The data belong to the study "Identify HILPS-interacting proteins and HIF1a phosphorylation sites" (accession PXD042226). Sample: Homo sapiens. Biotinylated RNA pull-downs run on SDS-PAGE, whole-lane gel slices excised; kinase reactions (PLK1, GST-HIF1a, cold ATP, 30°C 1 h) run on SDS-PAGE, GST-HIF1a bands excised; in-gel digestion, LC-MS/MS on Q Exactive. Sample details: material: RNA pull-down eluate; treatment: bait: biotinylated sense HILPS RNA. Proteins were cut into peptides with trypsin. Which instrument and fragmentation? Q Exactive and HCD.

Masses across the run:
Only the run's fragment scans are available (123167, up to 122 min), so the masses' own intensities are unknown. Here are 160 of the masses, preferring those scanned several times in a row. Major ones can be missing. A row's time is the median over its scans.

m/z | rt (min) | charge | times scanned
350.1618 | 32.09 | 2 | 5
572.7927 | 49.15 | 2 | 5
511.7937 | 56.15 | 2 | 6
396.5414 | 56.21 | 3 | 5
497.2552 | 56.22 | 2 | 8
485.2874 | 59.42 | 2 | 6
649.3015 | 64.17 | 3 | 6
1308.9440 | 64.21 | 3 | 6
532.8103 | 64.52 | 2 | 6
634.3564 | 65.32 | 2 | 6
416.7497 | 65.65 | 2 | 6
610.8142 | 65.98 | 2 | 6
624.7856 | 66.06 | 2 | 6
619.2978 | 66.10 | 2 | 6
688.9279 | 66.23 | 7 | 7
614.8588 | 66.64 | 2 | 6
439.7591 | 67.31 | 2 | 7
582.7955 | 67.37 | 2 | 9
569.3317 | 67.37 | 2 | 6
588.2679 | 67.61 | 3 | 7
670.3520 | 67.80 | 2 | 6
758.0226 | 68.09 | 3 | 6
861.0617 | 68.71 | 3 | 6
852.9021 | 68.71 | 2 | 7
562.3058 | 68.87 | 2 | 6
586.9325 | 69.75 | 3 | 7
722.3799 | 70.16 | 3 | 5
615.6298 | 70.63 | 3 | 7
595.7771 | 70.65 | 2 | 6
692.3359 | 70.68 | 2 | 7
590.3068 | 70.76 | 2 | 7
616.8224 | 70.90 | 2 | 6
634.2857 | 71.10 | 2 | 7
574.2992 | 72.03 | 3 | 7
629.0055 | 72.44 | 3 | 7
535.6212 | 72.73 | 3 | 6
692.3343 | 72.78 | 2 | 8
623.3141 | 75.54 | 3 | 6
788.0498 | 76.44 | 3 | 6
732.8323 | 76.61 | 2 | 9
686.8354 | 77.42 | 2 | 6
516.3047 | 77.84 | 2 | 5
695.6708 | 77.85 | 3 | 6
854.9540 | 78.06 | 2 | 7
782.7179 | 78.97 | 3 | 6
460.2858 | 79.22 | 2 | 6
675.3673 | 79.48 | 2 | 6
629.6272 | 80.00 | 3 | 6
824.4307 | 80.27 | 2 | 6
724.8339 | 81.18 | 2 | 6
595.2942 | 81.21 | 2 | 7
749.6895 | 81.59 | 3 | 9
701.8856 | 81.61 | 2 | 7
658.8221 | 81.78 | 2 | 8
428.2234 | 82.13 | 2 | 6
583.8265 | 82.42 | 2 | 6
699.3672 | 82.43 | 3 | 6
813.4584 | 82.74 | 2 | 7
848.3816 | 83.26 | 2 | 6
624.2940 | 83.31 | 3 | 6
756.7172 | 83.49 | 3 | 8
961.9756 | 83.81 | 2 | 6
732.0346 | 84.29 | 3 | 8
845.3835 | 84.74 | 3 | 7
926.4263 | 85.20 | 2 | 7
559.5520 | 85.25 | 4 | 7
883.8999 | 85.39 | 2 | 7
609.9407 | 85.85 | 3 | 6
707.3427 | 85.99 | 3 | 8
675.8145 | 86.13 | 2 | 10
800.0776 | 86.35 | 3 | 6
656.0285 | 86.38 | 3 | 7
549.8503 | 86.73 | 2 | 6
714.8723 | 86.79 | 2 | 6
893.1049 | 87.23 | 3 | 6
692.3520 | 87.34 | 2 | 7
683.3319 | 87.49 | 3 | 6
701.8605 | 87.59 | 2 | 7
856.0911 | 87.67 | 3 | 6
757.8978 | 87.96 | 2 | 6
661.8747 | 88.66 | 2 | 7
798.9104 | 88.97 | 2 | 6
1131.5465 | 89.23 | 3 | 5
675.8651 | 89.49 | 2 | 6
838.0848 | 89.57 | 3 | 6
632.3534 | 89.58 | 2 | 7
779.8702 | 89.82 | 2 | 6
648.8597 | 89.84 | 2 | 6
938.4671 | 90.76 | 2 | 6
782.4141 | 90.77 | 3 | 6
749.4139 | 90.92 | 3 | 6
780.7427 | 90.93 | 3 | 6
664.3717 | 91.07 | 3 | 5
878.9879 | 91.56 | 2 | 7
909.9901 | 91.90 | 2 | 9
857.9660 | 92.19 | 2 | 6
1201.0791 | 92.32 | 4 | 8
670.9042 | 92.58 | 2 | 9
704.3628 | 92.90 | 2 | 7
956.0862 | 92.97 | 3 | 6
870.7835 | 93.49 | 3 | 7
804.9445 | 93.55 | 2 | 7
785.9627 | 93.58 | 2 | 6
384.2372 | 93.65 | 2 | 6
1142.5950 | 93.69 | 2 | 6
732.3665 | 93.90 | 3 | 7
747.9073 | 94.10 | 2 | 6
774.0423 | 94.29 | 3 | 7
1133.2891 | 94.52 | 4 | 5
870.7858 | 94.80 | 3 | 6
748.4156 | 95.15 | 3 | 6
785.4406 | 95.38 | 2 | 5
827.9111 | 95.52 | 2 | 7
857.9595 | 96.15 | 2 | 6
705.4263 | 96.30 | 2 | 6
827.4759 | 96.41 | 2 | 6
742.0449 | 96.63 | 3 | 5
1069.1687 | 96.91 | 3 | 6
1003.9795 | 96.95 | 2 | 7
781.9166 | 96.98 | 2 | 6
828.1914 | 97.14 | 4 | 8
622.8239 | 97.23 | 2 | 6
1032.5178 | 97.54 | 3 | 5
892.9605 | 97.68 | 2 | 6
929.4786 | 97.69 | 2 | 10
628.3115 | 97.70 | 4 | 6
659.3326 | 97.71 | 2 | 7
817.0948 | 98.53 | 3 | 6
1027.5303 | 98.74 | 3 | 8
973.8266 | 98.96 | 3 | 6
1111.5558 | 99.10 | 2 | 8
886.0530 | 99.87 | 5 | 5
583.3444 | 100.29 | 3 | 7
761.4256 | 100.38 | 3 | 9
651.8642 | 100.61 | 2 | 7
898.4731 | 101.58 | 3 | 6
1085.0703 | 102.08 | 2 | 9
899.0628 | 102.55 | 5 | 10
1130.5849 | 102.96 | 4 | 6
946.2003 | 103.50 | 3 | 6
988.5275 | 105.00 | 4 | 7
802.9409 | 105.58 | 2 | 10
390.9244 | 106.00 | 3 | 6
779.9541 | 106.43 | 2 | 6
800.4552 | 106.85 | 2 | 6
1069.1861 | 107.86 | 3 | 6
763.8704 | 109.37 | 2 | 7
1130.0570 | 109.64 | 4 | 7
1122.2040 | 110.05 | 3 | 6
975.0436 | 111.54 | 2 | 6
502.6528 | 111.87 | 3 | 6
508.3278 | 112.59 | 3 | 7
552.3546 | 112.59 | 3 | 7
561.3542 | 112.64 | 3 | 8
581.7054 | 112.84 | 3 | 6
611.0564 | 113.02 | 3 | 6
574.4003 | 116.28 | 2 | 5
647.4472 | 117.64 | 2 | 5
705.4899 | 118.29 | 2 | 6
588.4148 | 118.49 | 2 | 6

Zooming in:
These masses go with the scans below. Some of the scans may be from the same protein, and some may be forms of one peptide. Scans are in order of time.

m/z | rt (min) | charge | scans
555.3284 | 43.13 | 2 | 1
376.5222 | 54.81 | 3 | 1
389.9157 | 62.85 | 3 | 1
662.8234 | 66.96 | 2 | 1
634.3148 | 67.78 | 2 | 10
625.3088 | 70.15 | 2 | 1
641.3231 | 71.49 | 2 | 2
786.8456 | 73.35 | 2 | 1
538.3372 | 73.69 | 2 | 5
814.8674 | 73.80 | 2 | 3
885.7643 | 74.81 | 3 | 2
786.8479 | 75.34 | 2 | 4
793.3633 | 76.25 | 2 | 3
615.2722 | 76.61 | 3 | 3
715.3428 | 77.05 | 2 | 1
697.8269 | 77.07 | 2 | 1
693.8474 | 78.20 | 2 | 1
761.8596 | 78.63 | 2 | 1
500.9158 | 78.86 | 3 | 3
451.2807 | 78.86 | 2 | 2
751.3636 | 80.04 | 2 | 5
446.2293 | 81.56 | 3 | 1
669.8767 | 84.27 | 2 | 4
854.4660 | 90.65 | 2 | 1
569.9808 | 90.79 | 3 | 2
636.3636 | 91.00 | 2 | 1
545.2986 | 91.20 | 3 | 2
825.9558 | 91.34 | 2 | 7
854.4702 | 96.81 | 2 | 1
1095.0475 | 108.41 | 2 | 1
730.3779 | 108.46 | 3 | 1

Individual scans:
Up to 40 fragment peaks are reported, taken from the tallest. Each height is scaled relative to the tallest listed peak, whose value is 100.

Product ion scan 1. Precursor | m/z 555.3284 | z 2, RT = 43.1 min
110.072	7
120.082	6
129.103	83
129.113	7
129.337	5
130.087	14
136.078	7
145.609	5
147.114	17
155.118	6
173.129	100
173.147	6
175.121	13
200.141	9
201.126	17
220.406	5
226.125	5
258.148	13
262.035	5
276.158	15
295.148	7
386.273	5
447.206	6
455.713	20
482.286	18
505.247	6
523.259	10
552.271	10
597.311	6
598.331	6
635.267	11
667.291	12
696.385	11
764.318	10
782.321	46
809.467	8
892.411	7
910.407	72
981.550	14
Leading candidate: KATLVDHGIR
Estimated confidence: fairly high
Source protein: Acetyl-CoA carboxylase 1 (ACACA, Q13085)
Peak assignments: 110.07 immonium H, 129.11 immonium R, 175.12 y1, 200.14 b2, 482.29 y4, 597.31 y5, 696.39 y6, 809.47 y7, 981.55 y9

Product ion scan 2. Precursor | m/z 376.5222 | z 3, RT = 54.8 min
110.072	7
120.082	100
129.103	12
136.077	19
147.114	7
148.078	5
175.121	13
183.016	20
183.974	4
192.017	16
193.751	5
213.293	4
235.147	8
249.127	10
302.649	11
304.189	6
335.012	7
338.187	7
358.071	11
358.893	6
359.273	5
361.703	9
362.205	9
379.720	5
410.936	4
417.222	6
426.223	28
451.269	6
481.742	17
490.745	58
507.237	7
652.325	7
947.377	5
Leading candidate: FEEDRIYR
Estimated confidence: high
Source protein: Acetyl-CoA carboxylase 1 (ACACA, Q13085)
Peak assignments: 120.08 immonium F, 136.08 immonium Y, 175.12 y1, 249.13 a2, 304.19 y4++, 338.19 y2, 361.70 y5++, 417.22 y6-H2O++, 426.22 y6++, 451.27 y3, 481.74 y7-H2O++, 490.75 y7++

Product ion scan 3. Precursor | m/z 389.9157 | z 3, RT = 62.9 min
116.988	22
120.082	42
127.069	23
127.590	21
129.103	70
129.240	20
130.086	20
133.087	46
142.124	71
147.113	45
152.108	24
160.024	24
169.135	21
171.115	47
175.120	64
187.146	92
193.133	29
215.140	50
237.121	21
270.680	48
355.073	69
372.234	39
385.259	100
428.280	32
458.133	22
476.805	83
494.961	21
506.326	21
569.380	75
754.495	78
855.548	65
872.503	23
Leading candidate: LTPTGKAIPIR at M+1
Estimated confidence: high
Source protein: Acetyl-CoA carboxylase 1 (ACACA, Q13085)
Peak assignments: 175.12 y1, 187.15 a2, 193.13 y3++, 215.14 b2, 385.26 y3, 428.28 y8++, 476.81 y9++, 569.38 y5, 754.50 y7, 855.55 y8

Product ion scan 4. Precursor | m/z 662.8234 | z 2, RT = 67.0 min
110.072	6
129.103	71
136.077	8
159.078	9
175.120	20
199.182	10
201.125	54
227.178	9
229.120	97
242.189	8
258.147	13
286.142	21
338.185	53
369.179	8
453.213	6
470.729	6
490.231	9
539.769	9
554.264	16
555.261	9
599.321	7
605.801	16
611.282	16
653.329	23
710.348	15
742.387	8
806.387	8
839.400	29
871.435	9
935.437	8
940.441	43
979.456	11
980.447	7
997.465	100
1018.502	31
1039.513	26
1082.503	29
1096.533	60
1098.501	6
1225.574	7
Leading candidate: VEVGTE(cam)VTDYR
Estimated confidence: medium
Source protein: Acetyl-CoA carboxylase 1 (ACACA, Q13085), if the peptide is right
Peak assignments: 136.08 immonium Y, 159.08 int. GT, 175.12 y1, 201.13 a2, 229.12 b2, 258.15 int. VGT, 286.14 int. E(cam)V, 338.19 y2, 453.21 y3, 470.73 y7++, 490.23 y8-H2O++, 539.77 y9-H2O++, 554.26 y4, 653.33 y5, 839.40 y6, 940.44 y7, 979.46 y8-H2O, 980.45 y8-NH3, 997.47 y8, 1096.53 y9, 1225.57 y10

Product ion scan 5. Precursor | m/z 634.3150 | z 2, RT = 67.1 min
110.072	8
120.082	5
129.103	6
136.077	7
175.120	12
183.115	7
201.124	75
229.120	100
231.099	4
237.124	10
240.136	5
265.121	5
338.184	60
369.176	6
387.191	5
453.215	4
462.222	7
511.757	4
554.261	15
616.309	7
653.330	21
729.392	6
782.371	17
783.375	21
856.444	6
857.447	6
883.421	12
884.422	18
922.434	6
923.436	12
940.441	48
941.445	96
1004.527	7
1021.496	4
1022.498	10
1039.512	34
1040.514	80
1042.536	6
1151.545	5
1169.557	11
Leading candidate: VEVGTEVTDYR
Estimated confidence: high
Source protein: Acetyl-CoA carboxylase 1 (ACACA, Q13085)
Peak assignments: 136.08 immonium Y, 175.12 y1, 201.12 a2, 229.12 b2, 231.10 int. TE, 338.18 y2, 387.19 int. EVGT, 453.22 y3, 554.26 y4, 653.33 y5, 782.37 y6, 883.42 y7, 922.43 y8-H2O, 940.44 y8, 1021.50 y9-H2O, 1039.51 y9

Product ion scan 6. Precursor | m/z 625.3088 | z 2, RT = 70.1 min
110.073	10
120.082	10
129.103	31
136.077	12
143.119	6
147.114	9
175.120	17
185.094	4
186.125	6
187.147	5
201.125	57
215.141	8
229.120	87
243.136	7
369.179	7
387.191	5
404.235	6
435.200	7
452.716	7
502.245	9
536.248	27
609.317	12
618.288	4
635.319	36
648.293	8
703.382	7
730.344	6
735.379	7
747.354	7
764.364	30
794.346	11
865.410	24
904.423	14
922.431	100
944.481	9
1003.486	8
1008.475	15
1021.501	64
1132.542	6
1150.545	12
Compared with scan 5, this peptide measures about 18.01 Da lighter. Shared peaks include scan 5's b2 and y1. Moved by the same mass: that scan's y3 to 435.20, y4 to 536.25, y5 to 635.32, y6 to 764.36, y7 to 865.41.
Leading candidate: VEVGTEVTD(-h2o)YR
Estimated confidence: fairly high
Source protein: Acetyl-CoA carboxylase 1 (ACACA, Q13085)
Peak assignments: 136.08 immonium Y, 175.12 y1, 201.13 a2, 229.12 b2, 387.19 int. EVGT, 435.20 y3, 452.72 y8-H2O++, 502.25 y9-H2O++, 536.25 y4, 618.29 y5-NH3, 635.32 y5, 764.36 y6, 865.41 y7, 904.42 y8-H2O, 922.43 y8, 1003.49 y9-H2O, 1021.50 y9, 1132.54 y10-H2O, 1150.55 y10

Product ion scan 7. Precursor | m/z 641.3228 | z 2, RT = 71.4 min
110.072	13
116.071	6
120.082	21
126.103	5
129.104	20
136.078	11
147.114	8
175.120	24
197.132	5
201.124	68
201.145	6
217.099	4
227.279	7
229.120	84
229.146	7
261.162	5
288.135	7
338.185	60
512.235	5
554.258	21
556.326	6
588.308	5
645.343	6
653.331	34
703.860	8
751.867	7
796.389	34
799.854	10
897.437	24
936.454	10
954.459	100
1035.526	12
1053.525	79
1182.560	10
Compared with scan 5, this peptide measures about 14.02 Da heavier. The peaks in common include scan 5's b2, y1, y2, y4 and y5. Moved by the same mass: that scan's y6 to 796.39, y7 to 897.44, y8 to 954.46, y9 to 1053.53.
Leading candidate: VEVGTE(me)VTDYR
Estimated confidence: fairly high
Source protein: Acetyl-CoA carboxylase 1 (ACACA, Q13085)
Peak assignments: 136.08 immonium Y, 175.12 y1, 201.12 a2, 229.12 b2, 338.19 y2, 554.26 y4, 653.33 y5, 796.39 y6, 897.44 y7, 936.45 y8-H2O, 954.46 y8, 1035.53 y9-H2O, 1053.53 y9, 1182.56 y10

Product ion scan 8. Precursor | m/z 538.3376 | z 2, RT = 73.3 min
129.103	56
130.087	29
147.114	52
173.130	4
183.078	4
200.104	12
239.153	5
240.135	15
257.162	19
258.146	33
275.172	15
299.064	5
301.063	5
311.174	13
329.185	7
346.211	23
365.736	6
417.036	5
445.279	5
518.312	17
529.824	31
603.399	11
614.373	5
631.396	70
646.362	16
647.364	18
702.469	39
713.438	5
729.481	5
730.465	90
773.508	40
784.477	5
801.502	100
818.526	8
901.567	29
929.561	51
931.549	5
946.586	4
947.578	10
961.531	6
Leading candidate: RLTFLVAQK
Estimated confidence: high
Source protein: Acetyl-CoA carboxylase 1 (ACACA, Q13085)
Peak assignments: 129.10 y1-H2O, 130.09 y1-NH3, 147.11 y1, 200.10 int. AQ, 257.16 y2-H2O, 258.15 y2-NH3, 275.17 y2, 329.19 y3-NH3, 346.21 y3, 365.74 b6++, 445.28 y4, 518.31 b4, 529.82 parent-NH3++, 603.40 a5, 614.37 b5-NH3, 631.40 b5, 702.47 a6, 713.44 b6-NH3, 730.47 b6, 773.51 a7, 784.48 b7-NH3, 801.50 b7, 901.57 a8, 929.56 b8

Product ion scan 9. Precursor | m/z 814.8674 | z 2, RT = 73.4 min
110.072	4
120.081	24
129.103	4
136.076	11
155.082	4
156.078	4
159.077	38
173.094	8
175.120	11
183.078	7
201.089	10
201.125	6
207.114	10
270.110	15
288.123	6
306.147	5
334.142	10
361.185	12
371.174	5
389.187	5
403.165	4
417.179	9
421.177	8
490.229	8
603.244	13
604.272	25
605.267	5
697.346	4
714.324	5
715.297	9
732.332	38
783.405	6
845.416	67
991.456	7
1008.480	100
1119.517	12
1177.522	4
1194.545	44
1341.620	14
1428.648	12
Leading candidate: EASFE(cam)YLQNEGER
Estimated confidence: fairly high
Source protein: Acetyl-CoA carboxylase 1 (ACACA, Q13085) (or a close relative)
Peak assignments: 120.08 immonium F, 136.08 immonium Y, 159.08 int. AS, 173.09 a2, 175.12 y1, 183.08 b2-H2O, 201.09 b2, 270.11 b3-H2O, 288.12 b3, 306.15 int. ASF, 334.14 int. FE(cam), 361.19 y3, 403.17 int. SFE(cam)-H2O, 417.18 b4-H2O, 421.18 int. SFE(cam), 490.23 y4, 603.24 b5-H2O, 604.27 y5, 714.32 y6-H2O, 732.33 y6, 845.42 y7, 991.46 y8-NH3, 1008.48 y8, 1177.52 y9-NH3, 1194.55 y9, 1341.62 y10, 1428.65 y11

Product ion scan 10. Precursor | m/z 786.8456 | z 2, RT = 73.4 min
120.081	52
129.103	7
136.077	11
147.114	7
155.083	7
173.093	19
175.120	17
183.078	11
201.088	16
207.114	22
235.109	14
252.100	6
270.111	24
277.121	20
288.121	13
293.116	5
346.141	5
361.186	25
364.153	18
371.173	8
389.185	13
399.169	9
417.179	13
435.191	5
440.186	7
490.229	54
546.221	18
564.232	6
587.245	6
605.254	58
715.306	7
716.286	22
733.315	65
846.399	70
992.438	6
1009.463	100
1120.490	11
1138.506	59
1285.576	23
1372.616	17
Relative to scan 9, the neutral mass is about 56.04 Da lighter. Recurring here: that scan's b2, b3, y1, y3 and y4. Shifted by that mass: scan 9's y9 to 1138.51, y10 to 1285.58, y11 to 1372.62.
Leading candidate: EASFEYLQN(deam)EGER
Estimated confidence: high
Source protein: Acetyl-CoA carboxylase 1 (ACACA, Q13085) (or a close relative)
Peak assignments: 120.08 immonium F, 136.08 immonium Y, 173.09 a2, 175.12 y1, 183.08 b2-H2O, 201.09 b2, 207.11 int. SF-CO, 235.11 int. SF, 270.11 b3-H2O, 277.12 int. FE, 288.12 b3, 293.12 int. EY, 346.14 int. SFE-H2O, 361.19 y3, 364.15 int. SFE, 417.18 b4-H2O, 435.19 b4, 440.19 int. FEY, 490.23 y4, 546.22 b5-H2O, 564.23 b5, 587.25 y5-H2O, 605.25 y5, 715.31 y6-H2O, 716.29 y6-NH3, 733.32 y6, 846.40 y7, 992.44 y8-NH3, 1009.46 y8, 1120.49 y9-H2O, 1138.51 y9, 1285.58 y10, 1372.62 y11

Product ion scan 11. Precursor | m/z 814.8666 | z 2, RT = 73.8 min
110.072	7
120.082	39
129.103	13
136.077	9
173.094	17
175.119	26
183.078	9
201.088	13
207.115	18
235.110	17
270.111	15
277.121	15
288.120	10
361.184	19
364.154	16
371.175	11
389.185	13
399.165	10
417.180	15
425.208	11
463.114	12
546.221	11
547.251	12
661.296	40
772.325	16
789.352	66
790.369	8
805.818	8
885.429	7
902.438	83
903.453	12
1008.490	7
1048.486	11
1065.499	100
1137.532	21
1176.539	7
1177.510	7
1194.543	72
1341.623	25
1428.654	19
Same precursor as scan 9 and at about the same time. A modification may sit on another residue here, which would move the fragments between the two sites. Shared peaks include scan 9's b2, b3, y1, y3, y9, y10 and y11.
Leading candidate: EASFEYLQNE(cam)GER
Estimated confidence: medium
Other possibilities: EASFEYLQNEGE(cam)R - very low
The site of the modification is ambiguous.
Source protein: Acetyl-CoA carboxylase 1 (ACACA, Q13085) (or a close relative), if the peptide is right
Peak assignments under the best match: 120.08 immonium F, 136.08 immonium Y, 173.09 a2, 175.12 y1, 183.08 b2-H2O, 201.09 b2, 207.12 int. SF-CO, 235.11 int. SF, 270.11 b3-H2O, 277.12 int. FE, 288.12 b3, 361.18 y3, 364.15 int. SFE, 417.18 b4-H2O, 546.22 b5-H2O, 547.25 y4, 661.30 y5, 772.33 y6-NH3, 789.35 y6, 902.44 y7, 1048.49 y8-NH3, 1065.50 y8, 1176.54 y9-H2O, 1177.51 y9-NH3, 1194.54 y9, 1341.62 y10, 1428.65 y11

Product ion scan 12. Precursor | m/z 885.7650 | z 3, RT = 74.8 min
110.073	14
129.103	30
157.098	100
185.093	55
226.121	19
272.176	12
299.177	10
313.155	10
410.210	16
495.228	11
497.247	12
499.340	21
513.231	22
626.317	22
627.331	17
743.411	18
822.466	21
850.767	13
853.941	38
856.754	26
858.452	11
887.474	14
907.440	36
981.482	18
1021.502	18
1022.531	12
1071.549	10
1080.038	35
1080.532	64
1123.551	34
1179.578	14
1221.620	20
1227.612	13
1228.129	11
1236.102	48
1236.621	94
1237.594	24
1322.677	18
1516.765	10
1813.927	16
Leading candidate: SPPQSPTFPEAGHTSLYDEDKVPR
Estimated confidence: fairly high
Source protein: Acetyl-CoA carboxylase 1 (ACACA, Q13085)
Peak assignments: 110.07 immonium H, 157.10 a2, 185.09 b2, 226.12 int. PQ, 272.18 y2, 299.18 y5-NH3++, 313.16 int. PQS, 410.21 b4, 497.25 b5, 499.34 y4, 743.41 y6, 856.75 y23+++, 858.45 y7, 907.44 y16++, 1021.50 y8, 1080.04 y19++, 1080.53 y19++ iso1, 1123.55 y20++, 1221.62 y10, 1227.61 y22-NH3++, 1236.10 y22++, 1322.68 y11, 1516.77 y13

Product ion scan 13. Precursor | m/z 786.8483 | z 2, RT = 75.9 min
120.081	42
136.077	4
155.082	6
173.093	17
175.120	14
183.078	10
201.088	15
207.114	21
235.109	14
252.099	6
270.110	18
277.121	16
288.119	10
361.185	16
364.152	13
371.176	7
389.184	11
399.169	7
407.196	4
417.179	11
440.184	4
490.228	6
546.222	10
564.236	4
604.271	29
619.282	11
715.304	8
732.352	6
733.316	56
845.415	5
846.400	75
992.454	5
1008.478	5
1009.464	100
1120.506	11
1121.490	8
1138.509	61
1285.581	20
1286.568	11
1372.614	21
Same precursor as scan 10, but 3 min later. A modification may sit on another residue here, which would move the fragments between the two sites. Shared peaks include scan 10's y3, y4, y6, y7, y8, y9, y10 and y11.
Leading candidate: EASFEYLQ(deam)NEGER
Estimated confidence: high
Source protein: Acetyl-CoA carboxylase 1 (ACACA, Q13085) (or a close relative)
Peak assignments: 120.08 immonium F, 136.08 immonium Y, 173.09 a2, 175.12 y1, 183.08 b2-H2O, 201.09 b2, 207.11 int. SF-CO, 235.11 int. SF, 270.11 b3-H2O, 277.12 int. FE, 288.12 b3, 361.19 y3, 364.15 int. SFE, 417.18 b4-H2O, 440.18 int. FEY, 490.23 y4, 546.22 b5-H2O, 564.24 b5, 604.27 y5, 715.30 y6-H2O, 733.32 y6, 846.40 y7, 1009.46 y8, 1120.51 y9-H2O, 1121.49 y9-NH3, 1138.51 y9, 1285.58 y10, 1372.61 y11

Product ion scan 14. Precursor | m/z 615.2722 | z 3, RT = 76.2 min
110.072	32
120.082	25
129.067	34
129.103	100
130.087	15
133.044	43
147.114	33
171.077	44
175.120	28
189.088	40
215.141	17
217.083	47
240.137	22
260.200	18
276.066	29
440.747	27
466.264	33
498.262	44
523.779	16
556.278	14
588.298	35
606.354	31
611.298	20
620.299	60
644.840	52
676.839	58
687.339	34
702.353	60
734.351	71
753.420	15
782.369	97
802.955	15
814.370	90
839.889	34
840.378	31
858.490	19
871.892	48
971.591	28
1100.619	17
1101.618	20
Leading candidate: TDC(cam)DIEDDRLAAM(ox)FR
Estimated confidence: high
Source protein: Acetyl-CoA carboxylase 1 (ACACA, Q13085)
Peak assignments: 120.08 immonium F, 133.04 immonium C(cam), 175.12 y1, 189.09 a2, 217.08 b2, 440.75 y7++, 466.26 y8-CH4SO++, 498.26 y8++, 588.30 y10-CH4SO++, 611.30 y5, 620.30 y10++, 644.84 y11-CH4SO++, 676.84 y11++, 702.35 y12-CH4SO++, 734.35 y12++, 782.37 y13-CH4SO++, 814.37 y13++, 839.89 y14-CH4SO++, 871.89 y14++

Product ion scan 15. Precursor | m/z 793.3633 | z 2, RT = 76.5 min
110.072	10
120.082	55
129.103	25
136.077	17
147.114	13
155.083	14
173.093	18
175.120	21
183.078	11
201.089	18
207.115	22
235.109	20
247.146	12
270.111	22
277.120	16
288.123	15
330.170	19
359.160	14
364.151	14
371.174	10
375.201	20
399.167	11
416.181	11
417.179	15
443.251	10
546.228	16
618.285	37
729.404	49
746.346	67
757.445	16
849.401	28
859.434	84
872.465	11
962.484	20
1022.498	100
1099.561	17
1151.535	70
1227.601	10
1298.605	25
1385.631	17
Compared with scan 9, the neutral mass is about 43.01 Da lighter. Shared peaks include scan 9's b2, b3 and y1. Moved by the same mass: scan 9's y9 to 1151.54, y10 to 1298.61, y11 to 1385.63.
Leading candidate: EASFEYLQNEGE(me)R
Estimated confidence: fairly high
Source protein: Acetyl-CoA carboxylase 1 (ACACA, Q13085) (or a close relative)
Peak assignments: 120.08 immonium F, 136.08 immonium Y, 173.09 a2, 175.12 y1, 183.08 b2-H2O, 201.09 b2, 207.12 int. SF-CO, 235.11 int. SF, 270.11 b3-H2O, 277.12 int. FE, 288.12 b3, 364.15 int. SFE, 375.20 y3, 417.18 b4-H2O, 546.23 b5-H2O, 618.29 y5, 746.35 y6, 859.43 y7, 1022.50 y8, 1151.54 y9, 1298.61 y10, 1385.63 y11

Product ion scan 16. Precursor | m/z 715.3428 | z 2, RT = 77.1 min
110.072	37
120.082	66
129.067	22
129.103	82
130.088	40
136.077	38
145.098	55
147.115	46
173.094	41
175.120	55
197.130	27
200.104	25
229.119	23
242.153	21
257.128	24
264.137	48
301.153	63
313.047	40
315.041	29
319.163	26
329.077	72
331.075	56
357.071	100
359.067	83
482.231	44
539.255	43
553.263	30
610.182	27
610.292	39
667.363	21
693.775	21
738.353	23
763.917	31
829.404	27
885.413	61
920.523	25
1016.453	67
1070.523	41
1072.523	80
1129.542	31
Leading candidate: TAQIMFQAYGD(cam)K
Estimated confidence: low
Source protein: Acetyl-CoA carboxylase 1 (ACACA, Q13085), if the peptide is right
Peak assignments: 120.08 immonium F, 129.10 y1-H2O, 130.09 y1-NH3, 136.08 immonium Y, 145.10 a2, 147.12 y1, 173.09 b2, 301.15 b3, 319.16 y2, 539.26 y4, 610.29 y5, 738.35 y6, 885.41 y7, 1016.45 y8, 1129.54 y9

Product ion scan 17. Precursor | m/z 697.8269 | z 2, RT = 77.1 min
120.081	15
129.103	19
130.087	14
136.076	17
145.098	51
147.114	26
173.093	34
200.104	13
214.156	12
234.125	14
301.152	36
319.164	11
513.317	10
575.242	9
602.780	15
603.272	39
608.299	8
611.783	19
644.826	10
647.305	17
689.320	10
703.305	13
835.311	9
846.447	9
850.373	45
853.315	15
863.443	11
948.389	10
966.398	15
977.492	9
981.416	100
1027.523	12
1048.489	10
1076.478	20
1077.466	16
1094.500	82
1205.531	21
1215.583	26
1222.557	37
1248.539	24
Leading candidate: no confident match

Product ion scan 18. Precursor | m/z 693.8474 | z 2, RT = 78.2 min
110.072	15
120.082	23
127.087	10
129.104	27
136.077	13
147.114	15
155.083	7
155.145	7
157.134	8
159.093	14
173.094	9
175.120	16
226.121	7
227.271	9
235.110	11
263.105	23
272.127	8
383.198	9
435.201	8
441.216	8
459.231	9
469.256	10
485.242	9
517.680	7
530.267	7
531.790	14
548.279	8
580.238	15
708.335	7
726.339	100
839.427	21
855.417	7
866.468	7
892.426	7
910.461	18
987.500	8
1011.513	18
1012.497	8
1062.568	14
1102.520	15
Leading candidate: FDLTAIPC(cam)ANHK
Estimated confidence: high
Source protein: Acetyl-CoA carboxylase 1 (ACACA, Q13085)
Peak assignments: 110.07 immonium H, 120.08 immonium F, 129.10 y1-H2O, 147.11 y1, 155.08 int. TA-H2O, 173.09 int. TA, 235.11 a2, 263.11 b2, 459.23 b4-H2O, 469.26 y4, 530.27 b5-H2O, 548.28 b5, 580.24 int. PC(cam)ANH, 726.34 y6, 839.43 y7, 910.46 y8, 1011.51 y9

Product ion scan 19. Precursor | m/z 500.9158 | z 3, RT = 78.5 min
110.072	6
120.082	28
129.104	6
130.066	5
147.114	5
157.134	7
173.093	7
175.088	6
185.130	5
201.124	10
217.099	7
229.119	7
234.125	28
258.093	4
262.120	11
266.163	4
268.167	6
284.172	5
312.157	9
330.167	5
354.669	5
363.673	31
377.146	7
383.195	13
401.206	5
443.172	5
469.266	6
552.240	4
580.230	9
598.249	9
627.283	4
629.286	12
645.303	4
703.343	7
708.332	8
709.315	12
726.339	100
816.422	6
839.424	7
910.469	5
Against scan 18, the neutral mass is about 114.05 Da heavier. Shared peaks include scan 18's y1, y6, y7 and y8. Moved by the same mass: that scan's b2 to 377.15 (b3 here).
Leading candidate: NFDLTAIPC(cam)ANHK
Estimated confidence: high
Source protein: Acetyl-CoA carboxylase 1 (ACACA, Q13085)
Peak assignments: 110.07 immonium H, 120.08 immonium F, 129.10 y1-H2O, 147.11 y1, 157.13 int. AI-CO, 173.09 int. TA, 185.13 int. AI, 201.12 int. DL-CO, 229.12 int. DL, 234.13 a2, 258.09 int. PC(cam), 262.12 b2, 266.16 y2-H2O, 284.17 y2, 312.16 int. DLT-H2O, 330.17 int. DLT, 363.67 y6++, 377.15 b3, 401.21 int. DLTA, 443.17 int. PC(cam)AN, 580.23 int. PC(cam)ANH, 629.29 y5, 709.32 y6-NH3, 726.34 y6, 839.42 y7, 910.47 y8

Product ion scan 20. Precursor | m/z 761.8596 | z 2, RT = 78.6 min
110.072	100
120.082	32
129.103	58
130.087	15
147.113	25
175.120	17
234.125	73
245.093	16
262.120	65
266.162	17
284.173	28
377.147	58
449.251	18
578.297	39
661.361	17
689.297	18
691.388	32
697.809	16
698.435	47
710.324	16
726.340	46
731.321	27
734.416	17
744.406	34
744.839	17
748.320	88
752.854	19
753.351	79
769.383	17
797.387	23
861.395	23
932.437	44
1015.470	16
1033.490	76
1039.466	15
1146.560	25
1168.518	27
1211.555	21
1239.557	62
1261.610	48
Leading candidate: not identified

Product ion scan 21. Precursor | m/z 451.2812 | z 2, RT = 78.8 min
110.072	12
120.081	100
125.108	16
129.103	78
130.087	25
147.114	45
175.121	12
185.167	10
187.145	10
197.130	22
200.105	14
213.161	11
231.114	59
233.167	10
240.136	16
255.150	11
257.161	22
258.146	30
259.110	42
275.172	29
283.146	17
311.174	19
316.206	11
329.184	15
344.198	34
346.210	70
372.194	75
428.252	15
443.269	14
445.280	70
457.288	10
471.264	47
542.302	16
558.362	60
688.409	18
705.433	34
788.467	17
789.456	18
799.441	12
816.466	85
Compared with scan 8, the neutral mass is about 174.11 Da lighter. Recurring here: scan 8's y1, y2, y3 and y4. Shifted by that mass: scan 8's b4 to 344.20 (b3 here), b5 to 457.29 (b4 here).
Leading candidate: LT(-h2o)FLVAQK
Estimated confidence: fairly high
Source protein: Acetyl-CoA carboxylase 1 (ACACA, Q13085)
Peak assignments: 120.08 immonium F, 129.10 y1-H2O, 130.09 y1-NH3, 147.11 y1, 185.17 int. LV-CO, 197.13 b2, 200.11 int. AQ, 213.16 int. LV, 231.11 int. T(-h2o)F, 257.16 y2-H2O, 258.15 y2-NH3, 275.17 y2, 316.21 a3, 329.18 y3-NH3, 344.20 b3, 346.21 y3, 428.25 y4-NH3, 443.27 int. T(-h2o)FLV, 445.28 y4, 457.29 b4, 558.36 y5, 688.41 y6-NH3, 705.43 y6, 788.47 y7

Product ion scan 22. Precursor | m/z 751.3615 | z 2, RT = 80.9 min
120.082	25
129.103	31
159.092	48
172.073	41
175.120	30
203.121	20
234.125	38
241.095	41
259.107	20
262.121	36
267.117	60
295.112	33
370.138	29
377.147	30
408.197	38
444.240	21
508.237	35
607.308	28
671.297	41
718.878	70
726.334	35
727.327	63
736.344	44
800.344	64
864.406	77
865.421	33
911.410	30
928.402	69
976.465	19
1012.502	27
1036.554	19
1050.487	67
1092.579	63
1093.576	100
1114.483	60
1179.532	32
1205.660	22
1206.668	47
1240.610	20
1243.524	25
Leading candidate: NFDLTAIPC(cam)AN(deam)HK
Estimated confidence: very low
Source protein: Acetyl-CoA carboxylase 1 (ACACA, Q13085), if the peptide is right
Peak assignments: 120.08 immonium F, 129.10 y1-H2O, 234.13 a2, 262.12 b2, 377.15 b3, 727.33 y6, 1012.50 y9, 1240.61 y11

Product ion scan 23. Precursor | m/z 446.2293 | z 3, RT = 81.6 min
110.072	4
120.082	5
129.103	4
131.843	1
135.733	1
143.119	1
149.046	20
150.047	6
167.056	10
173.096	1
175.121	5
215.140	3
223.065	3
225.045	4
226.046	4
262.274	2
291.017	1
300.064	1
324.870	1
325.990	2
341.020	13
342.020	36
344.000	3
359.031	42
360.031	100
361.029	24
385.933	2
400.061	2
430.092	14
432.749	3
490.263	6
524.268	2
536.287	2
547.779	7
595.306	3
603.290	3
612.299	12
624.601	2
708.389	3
Leading candidate: IEDDRLAAMFR
Estimated confidence: fairly high
Source protein: Acetyl-CoA carboxylase 1 (ACACA, Q13085)
Peak assignments: 120.08 immonium F, 175.12 y1, 215.14 a2, 432.75 y7++, 490.26 y8++, 524.27 y4, 547.78 y9++, 595.31 y5, 603.29 y10-H2O++, 612.30 y10++, 708.39 y6

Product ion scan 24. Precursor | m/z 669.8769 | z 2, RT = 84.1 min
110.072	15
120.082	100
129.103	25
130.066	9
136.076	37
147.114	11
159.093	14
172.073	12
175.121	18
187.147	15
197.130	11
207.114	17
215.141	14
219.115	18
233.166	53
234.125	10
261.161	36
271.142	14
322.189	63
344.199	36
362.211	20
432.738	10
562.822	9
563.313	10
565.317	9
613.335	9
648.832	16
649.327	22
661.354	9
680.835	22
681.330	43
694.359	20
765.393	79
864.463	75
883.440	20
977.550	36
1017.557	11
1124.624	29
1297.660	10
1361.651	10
Leading candidate: LTFLVAQ(deam)KDFR
Estimated confidence: high
Source protein: Acetyl-CoA carboxylase 1 (ACACA, Q13085)
Peak assignments: 120.08 immonium F, 175.12 y1, 187.15 a2, 197.13 b2-H2O, 215.14 b2, 233.17 int. FL-CO, 261.16 int. FL, 322.19 y2, 344.20 b3-H2O, 362.21 b3, 432.74 y7++, 562.82 y9++, 565.32 y4, 613.34 y10++, 661.35 parent-NH3++, 694.36 y5, 765.39 y6, 864.46 y7, 977.55 y8, 1017.56 b9, 1124.62 y9

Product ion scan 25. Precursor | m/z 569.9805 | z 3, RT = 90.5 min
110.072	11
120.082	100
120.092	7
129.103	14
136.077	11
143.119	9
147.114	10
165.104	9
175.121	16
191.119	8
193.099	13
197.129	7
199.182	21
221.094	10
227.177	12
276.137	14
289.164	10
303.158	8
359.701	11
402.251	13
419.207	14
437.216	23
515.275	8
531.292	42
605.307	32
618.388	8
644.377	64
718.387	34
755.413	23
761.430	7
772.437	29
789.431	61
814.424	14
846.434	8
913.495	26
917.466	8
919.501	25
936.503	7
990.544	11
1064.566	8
Leading candidate: H(cam)LEPALAFQLELNR
Estimated confidence: very low
Other possibilities: HLE(cam)PALAFQLELNR - very low; (cam)-HLEPALAFQLELNR - very low
The site of the modification is ambiguous.
Source protein: Acetyl-CoA carboxylase 1 (ACACA, Q13085) (or a close relative), if the peptide is right
Peak assignments under the best match: 110.07 immonium H, 120.08 immonium F, 175.12 y1, 276.14 int. FQ, 289.16 y2, 303.16 b5++, 359.70 b6++, 402.25 y3, 419.21 b3-H2O, 437.22 b3, 531.29 y4, 605.31 b5, 644.38 y5, 718.39 b6, 755.41 y6-NH3, 772.44 y6, 789.43 b7, 919.50 y7, 936.50 b8, 990.54 y8, 1064.57 b9

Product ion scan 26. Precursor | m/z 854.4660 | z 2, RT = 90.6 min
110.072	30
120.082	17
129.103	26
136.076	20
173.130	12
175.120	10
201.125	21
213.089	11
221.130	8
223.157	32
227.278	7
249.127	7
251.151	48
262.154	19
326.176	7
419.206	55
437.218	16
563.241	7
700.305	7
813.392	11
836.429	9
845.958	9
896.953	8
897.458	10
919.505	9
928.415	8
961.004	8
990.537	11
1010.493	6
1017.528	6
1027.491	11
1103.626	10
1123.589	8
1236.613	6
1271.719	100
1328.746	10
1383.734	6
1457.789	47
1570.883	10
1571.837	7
Leading candidate: HLE(cam)PALAFQLELNR
Estimated confidence: fairly high
Source protein: Acetyl-CoA carboxylase 1 (ACACA, Q13085) (or a close relative)
Peak assignments: 110.07 immonium H, 120.08 immonium F, 175.12 y1, 223.16 a2, 251.15 b2, 419.21 b3-H2O, 437.22 b3, 845.96 parent-NH3++, 919.51 y7, 990.54 y8, 1103.63 y9, 1271.72 y11, 1457.79 y12, 1570.88 y13

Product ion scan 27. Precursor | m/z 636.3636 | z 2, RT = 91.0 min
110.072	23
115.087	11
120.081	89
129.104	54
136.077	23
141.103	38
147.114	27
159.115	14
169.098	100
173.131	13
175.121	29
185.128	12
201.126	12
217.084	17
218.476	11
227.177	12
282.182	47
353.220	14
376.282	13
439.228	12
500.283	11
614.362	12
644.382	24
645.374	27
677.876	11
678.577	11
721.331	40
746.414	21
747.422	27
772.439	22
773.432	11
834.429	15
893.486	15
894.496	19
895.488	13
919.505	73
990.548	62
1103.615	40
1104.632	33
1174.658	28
Compared with scan 26, this peptide measures about 436.20 Da lighter. Shared peaks include scan 26's y1, y7, y8 and y9.
Leading candidate: PALAFQLELNR
Estimated confidence: high
Source protein: Acetyl-CoA carboxylase 1 (ACACA, Q13085) (or a close relative)
Peak assignments: 120.08 immonium F, 141.10 a2, 169.10 b2, 175.12 y1, 185.13 int. AL, 282.18 b3, 353.22 b4, 500.28 b5, 644.38 y5, 772.44 y6, 919.51 y7, 990.55 y8, 1103.62 y9, 1174.66 y10

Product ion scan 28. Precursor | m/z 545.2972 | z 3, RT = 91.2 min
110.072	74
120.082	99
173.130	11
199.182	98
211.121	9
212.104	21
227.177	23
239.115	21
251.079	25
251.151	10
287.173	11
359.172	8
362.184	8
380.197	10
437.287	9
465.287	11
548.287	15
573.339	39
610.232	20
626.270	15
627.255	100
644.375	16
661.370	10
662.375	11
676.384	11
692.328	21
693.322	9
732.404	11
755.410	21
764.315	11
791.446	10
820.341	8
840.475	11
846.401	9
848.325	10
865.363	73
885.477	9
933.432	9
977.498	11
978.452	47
Leading candidate: HLEPALAFQ(-nh3)LELNR
Estimated confidence: medium
Source protein: Acetyl-CoA carboxylase 1 (ACACA, Q13085) (or a close relative), if the peptide is right
Peak assignments: 110.07 immonium H, 120.08 immonium F, 251.15 b2, 362.18 b3-H2O, 380.20 b3, 548.29 b5, 644.38 y5, 661.37 b6, 732.40 b7, 755.41 y6

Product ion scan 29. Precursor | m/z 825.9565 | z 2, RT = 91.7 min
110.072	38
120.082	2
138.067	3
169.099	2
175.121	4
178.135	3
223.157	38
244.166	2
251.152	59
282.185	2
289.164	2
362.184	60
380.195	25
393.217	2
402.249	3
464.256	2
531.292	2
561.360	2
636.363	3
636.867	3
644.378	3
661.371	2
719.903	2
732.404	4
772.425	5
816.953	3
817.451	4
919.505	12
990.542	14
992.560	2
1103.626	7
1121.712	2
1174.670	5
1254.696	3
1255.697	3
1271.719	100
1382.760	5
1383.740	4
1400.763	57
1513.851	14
Relative to scan 26, this peptide measures about 57.02 Da lighter. The peaks in common include that scan's b2, y1, y7, y8, y9 and y11. Moved by the same mass: that scan's b3 to 380.20, y12 to 1400.76, y13 to 1513.85.
Leading candidate: HLEPALAFQLELNR
Estimated confidence: high
Source protein: Acetyl-CoA carboxylase 1 (ACACA, Q13085) (or a close relative)
Peak assignments: 110.07 immonium H, 120.08 immonium F, 169.10 int. PA, 175.12 y1, 223.16 a2, 251.15 b2, 282.19 int. PAL, 289.16 y2, 362.18 b3-H2O, 380.20 b3, 402.25 y3, 531.29 y4, 636.36 y11++, 636.87 y11++ iso1, 644.38 y5, 661.37 b6, 732.40 b7, 816.95 parent-H2O++, 817.45 parent-NH3++, 919.51 y7, 990.54 y8, 1103.63 y9, 1174.67 y10, 1254.70 y11-NH3, 1255.70 y11-NH3 iso1, 1271.72 y11, 1382.76 y12-H2O, 1383.74 y12-NH3, 1400.76 y12, 1513.85 y13

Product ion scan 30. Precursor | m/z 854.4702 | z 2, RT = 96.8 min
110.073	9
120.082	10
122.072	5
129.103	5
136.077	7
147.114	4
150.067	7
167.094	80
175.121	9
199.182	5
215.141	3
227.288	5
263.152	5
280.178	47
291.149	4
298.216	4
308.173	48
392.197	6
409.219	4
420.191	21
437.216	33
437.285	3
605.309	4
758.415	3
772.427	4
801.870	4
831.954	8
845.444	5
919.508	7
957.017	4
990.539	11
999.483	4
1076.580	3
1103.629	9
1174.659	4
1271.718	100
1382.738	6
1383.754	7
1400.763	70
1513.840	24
Same precursor as scan 26, but 6 min later. A modification may sit on another residue here, which would move the fragments between the two sites. Recurring here: scan 26's b3, y1, y7, y8, y9 and y11.
Leading candidate: H(cam)LEPALAFQLELNR
Estimated confidence: low
Other possibilities: (cam)-HLEPALAFQLELNR - very low
The site of the modification is ambiguous.
Source protein: Acetyl-CoA carboxylase 1 (ACACA, Q13085) (or a close relative)
Peak assignments under the best match: 110.07 immonium H, 120.08 immonium F, 167.09 a1, 175.12 y1, 280.18 a2, 308.17 b2, 409.22 a3, 437.22 b3, 605.31 b5, 758.42 b13-H2O++, 772.43 y6, 919.51 y7, 990.54 y8, 1103.63 y9, 1174.66 y10, 1271.72 y11, 1382.74 y12-H2O, 1383.75 y12-NH3, 1400.76 y12, 1513.84 y13

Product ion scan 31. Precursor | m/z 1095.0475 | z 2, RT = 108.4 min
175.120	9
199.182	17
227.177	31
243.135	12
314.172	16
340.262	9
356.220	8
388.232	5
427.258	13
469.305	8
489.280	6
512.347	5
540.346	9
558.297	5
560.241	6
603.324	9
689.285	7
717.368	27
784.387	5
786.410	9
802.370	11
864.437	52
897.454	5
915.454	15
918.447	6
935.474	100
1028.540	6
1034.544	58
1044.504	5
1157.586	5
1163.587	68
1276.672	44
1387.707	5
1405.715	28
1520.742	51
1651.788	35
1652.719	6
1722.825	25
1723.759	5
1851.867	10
Leading candidate: LLLEAM(ox)D(-h2o)ELEVAFNNTNVR
Estimated confidence: medium
Other possibilities: LLLE(-h2o)AM(ox)DELEVAFNNTNVR - very low
The site of the modification is ambiguous.
Source protein: Acetyl-CoA carboxylase 1 (ACACA, Q13085), if the peptide is right
Peak assignments under the best match: 175.12 y1, 199.18 a2, 227.18 b2, 243.14 int. LE, 314.17 int. LEA, 340.26 b3, 356.22 int. LLE, 388.23 y3, 427.26 int. LLEA, 469.31 b4, 489.28 y4, 512.35 a5, 540.35 b5, 603.32 y5, 717.37 y6, 864.44 y7, 918.45 y8-NH3, 935.47 y8, 1034.54 y9, 1163.59 y10, 1276.67 y11, 1387.71 y12-H2O, 1405.72 y12

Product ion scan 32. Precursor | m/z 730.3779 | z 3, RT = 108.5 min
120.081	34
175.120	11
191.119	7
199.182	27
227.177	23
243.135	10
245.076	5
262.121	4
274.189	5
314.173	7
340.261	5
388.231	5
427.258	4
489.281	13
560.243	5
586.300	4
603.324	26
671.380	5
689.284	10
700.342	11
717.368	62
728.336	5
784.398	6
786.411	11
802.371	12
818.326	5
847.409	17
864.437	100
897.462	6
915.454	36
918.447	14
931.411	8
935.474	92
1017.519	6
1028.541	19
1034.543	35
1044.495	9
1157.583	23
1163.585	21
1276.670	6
Leading candidate: LLLEAM(ox)D(-h2o)ELEVAFNNTNVR
Estimated confidence: low
Other possibilities: LLLE(-h2o)AM(ox)DELEVAFNNTNVR - very low; LLLEAM(ox)DE(-h2o)LEVAFNNTNVR - very low
The site of the modification is ambiguous.
Source protein: Acetyl-CoA carboxylase 1 (ACACA, Q13085)
Peak assignments under the best match: 120.08 immonium F, 175.12 y1, 199.18 a2, 227.18 b2, 243.14 int. LE, 262.12 int. FN, 274.19 y2, 314.17 int. LEA, 340.26 b3, 388.23 y3, 427.26 int. LLEA, 489.28 y4, 586.30 y5-NH3, 603.32 y5, 700.34 y6-NH3, 717.37 y6, 784.40 b7, 847.41 y7-NH3, 864.44 y7, 918.45 y8-NH3, 935.47 y8, 1017.52 y9-NH3, 1034.54 y9, 1163.59 y10, 1276.67 y11

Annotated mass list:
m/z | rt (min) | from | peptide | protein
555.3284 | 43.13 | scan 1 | KATLVDHGIR | ACACA
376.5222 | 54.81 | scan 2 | FEEDRIYR | ACACA
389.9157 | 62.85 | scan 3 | LTPTGKAIPIR at M+1 | ACACA
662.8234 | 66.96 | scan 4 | VEVGTE(cam)VTDYR (uncertain) | ACACA, if the peptide is right
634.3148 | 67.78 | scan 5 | VEVGTEVTDYR | ACACA
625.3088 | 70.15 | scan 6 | VEVGTEVTD(-h2o)YR | ACACA
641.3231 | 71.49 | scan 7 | VEVGTE(me)VTDYR | ACACA
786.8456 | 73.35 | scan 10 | EASFEYLQN(deam)EGER | ACACA (or a close relative)
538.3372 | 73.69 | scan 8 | RLTFLVAQK | ACACA
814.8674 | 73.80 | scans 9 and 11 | EASFE(cam)YLQNEGER | ACACA (or a close relative)
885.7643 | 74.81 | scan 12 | SPPQSPTFPEAGHTSLYDEDKVPR | ACACA
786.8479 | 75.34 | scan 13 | EASFEYLQ(deam)NEGER | ACACA (or a close relative)
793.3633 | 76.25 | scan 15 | EASFEYLQNEGE(me)R | ACACA (or a close relative)
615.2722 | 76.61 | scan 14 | TDC(cam)DIEDDRLAAM(ox)FR | ACACA
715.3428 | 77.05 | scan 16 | TAQIMFQAYGD(cam)K (uncertain) | ACACA, if the peptide is right
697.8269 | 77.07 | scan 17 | no label | -
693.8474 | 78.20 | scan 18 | FDLTAIPC(cam)ANHK | ACACA
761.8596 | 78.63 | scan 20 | no label | -
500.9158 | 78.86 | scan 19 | NFDLTAIPC(cam)ANHK | ACACA
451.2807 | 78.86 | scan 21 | LT(-h2o)FLVAQK | ACACA
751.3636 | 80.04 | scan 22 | NFDLTAIPC(cam)AN(deam)HK (only a guess) | ACACA, if the peptide is right
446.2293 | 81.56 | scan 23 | IEDDRLAAMFR | ACACA
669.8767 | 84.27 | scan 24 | LTFLVAQ(deam)KDFR | ACACA
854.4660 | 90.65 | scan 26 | HLE(cam)PALAFQLELNR | ACACA (or a close relative)
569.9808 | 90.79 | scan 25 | H(cam)LEPALAFQLELNR (only a guess) | ACACA (or a close relative), if the peptide is right
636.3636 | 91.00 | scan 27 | PALAFQLELNR | ACACA (or a close relative)
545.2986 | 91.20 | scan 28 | HLEPALAFQ(-nh3)LELNR (uncertain) | ACACA (or a close relative), if the peptide is right
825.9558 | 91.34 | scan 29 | HLEPALAFQLELNR | ACACA (or a close relative)
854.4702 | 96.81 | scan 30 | H(cam)LEPALAFQLELNR (site uncertain) | ACACA (or a close relative)
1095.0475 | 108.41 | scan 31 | LLLEAM(ox)D(-h2o)ELEVAFNNTNVR (uncertain) | ACACA, if the peptide is right
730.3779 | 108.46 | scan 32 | LLLEAM(ox)D(-h2o)ELEVAFNNTNVR (site uncertain) | ACACA

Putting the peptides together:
- Scans 1, 2, 3, 5, 6, 7, 8, 9, 10, 12, 13, 14, 15, 18, 19, 21, 23, 24, 26, 27, 29, 30 and 32: 16 peptides of Acetyl-CoA carboxylase 1 (ACACA, Q13085). These scans cover residues 1259-1282, 1295-1309, 1316-1337, 1364-1385, 1388-1400, 1410-1420, 1436-1467 and 1519-1529 of its 2346 residues. 3 of the peptides could also come from a close relative. Scans 4, 11, 16, 22, 25, 28 and 31 may belong here too.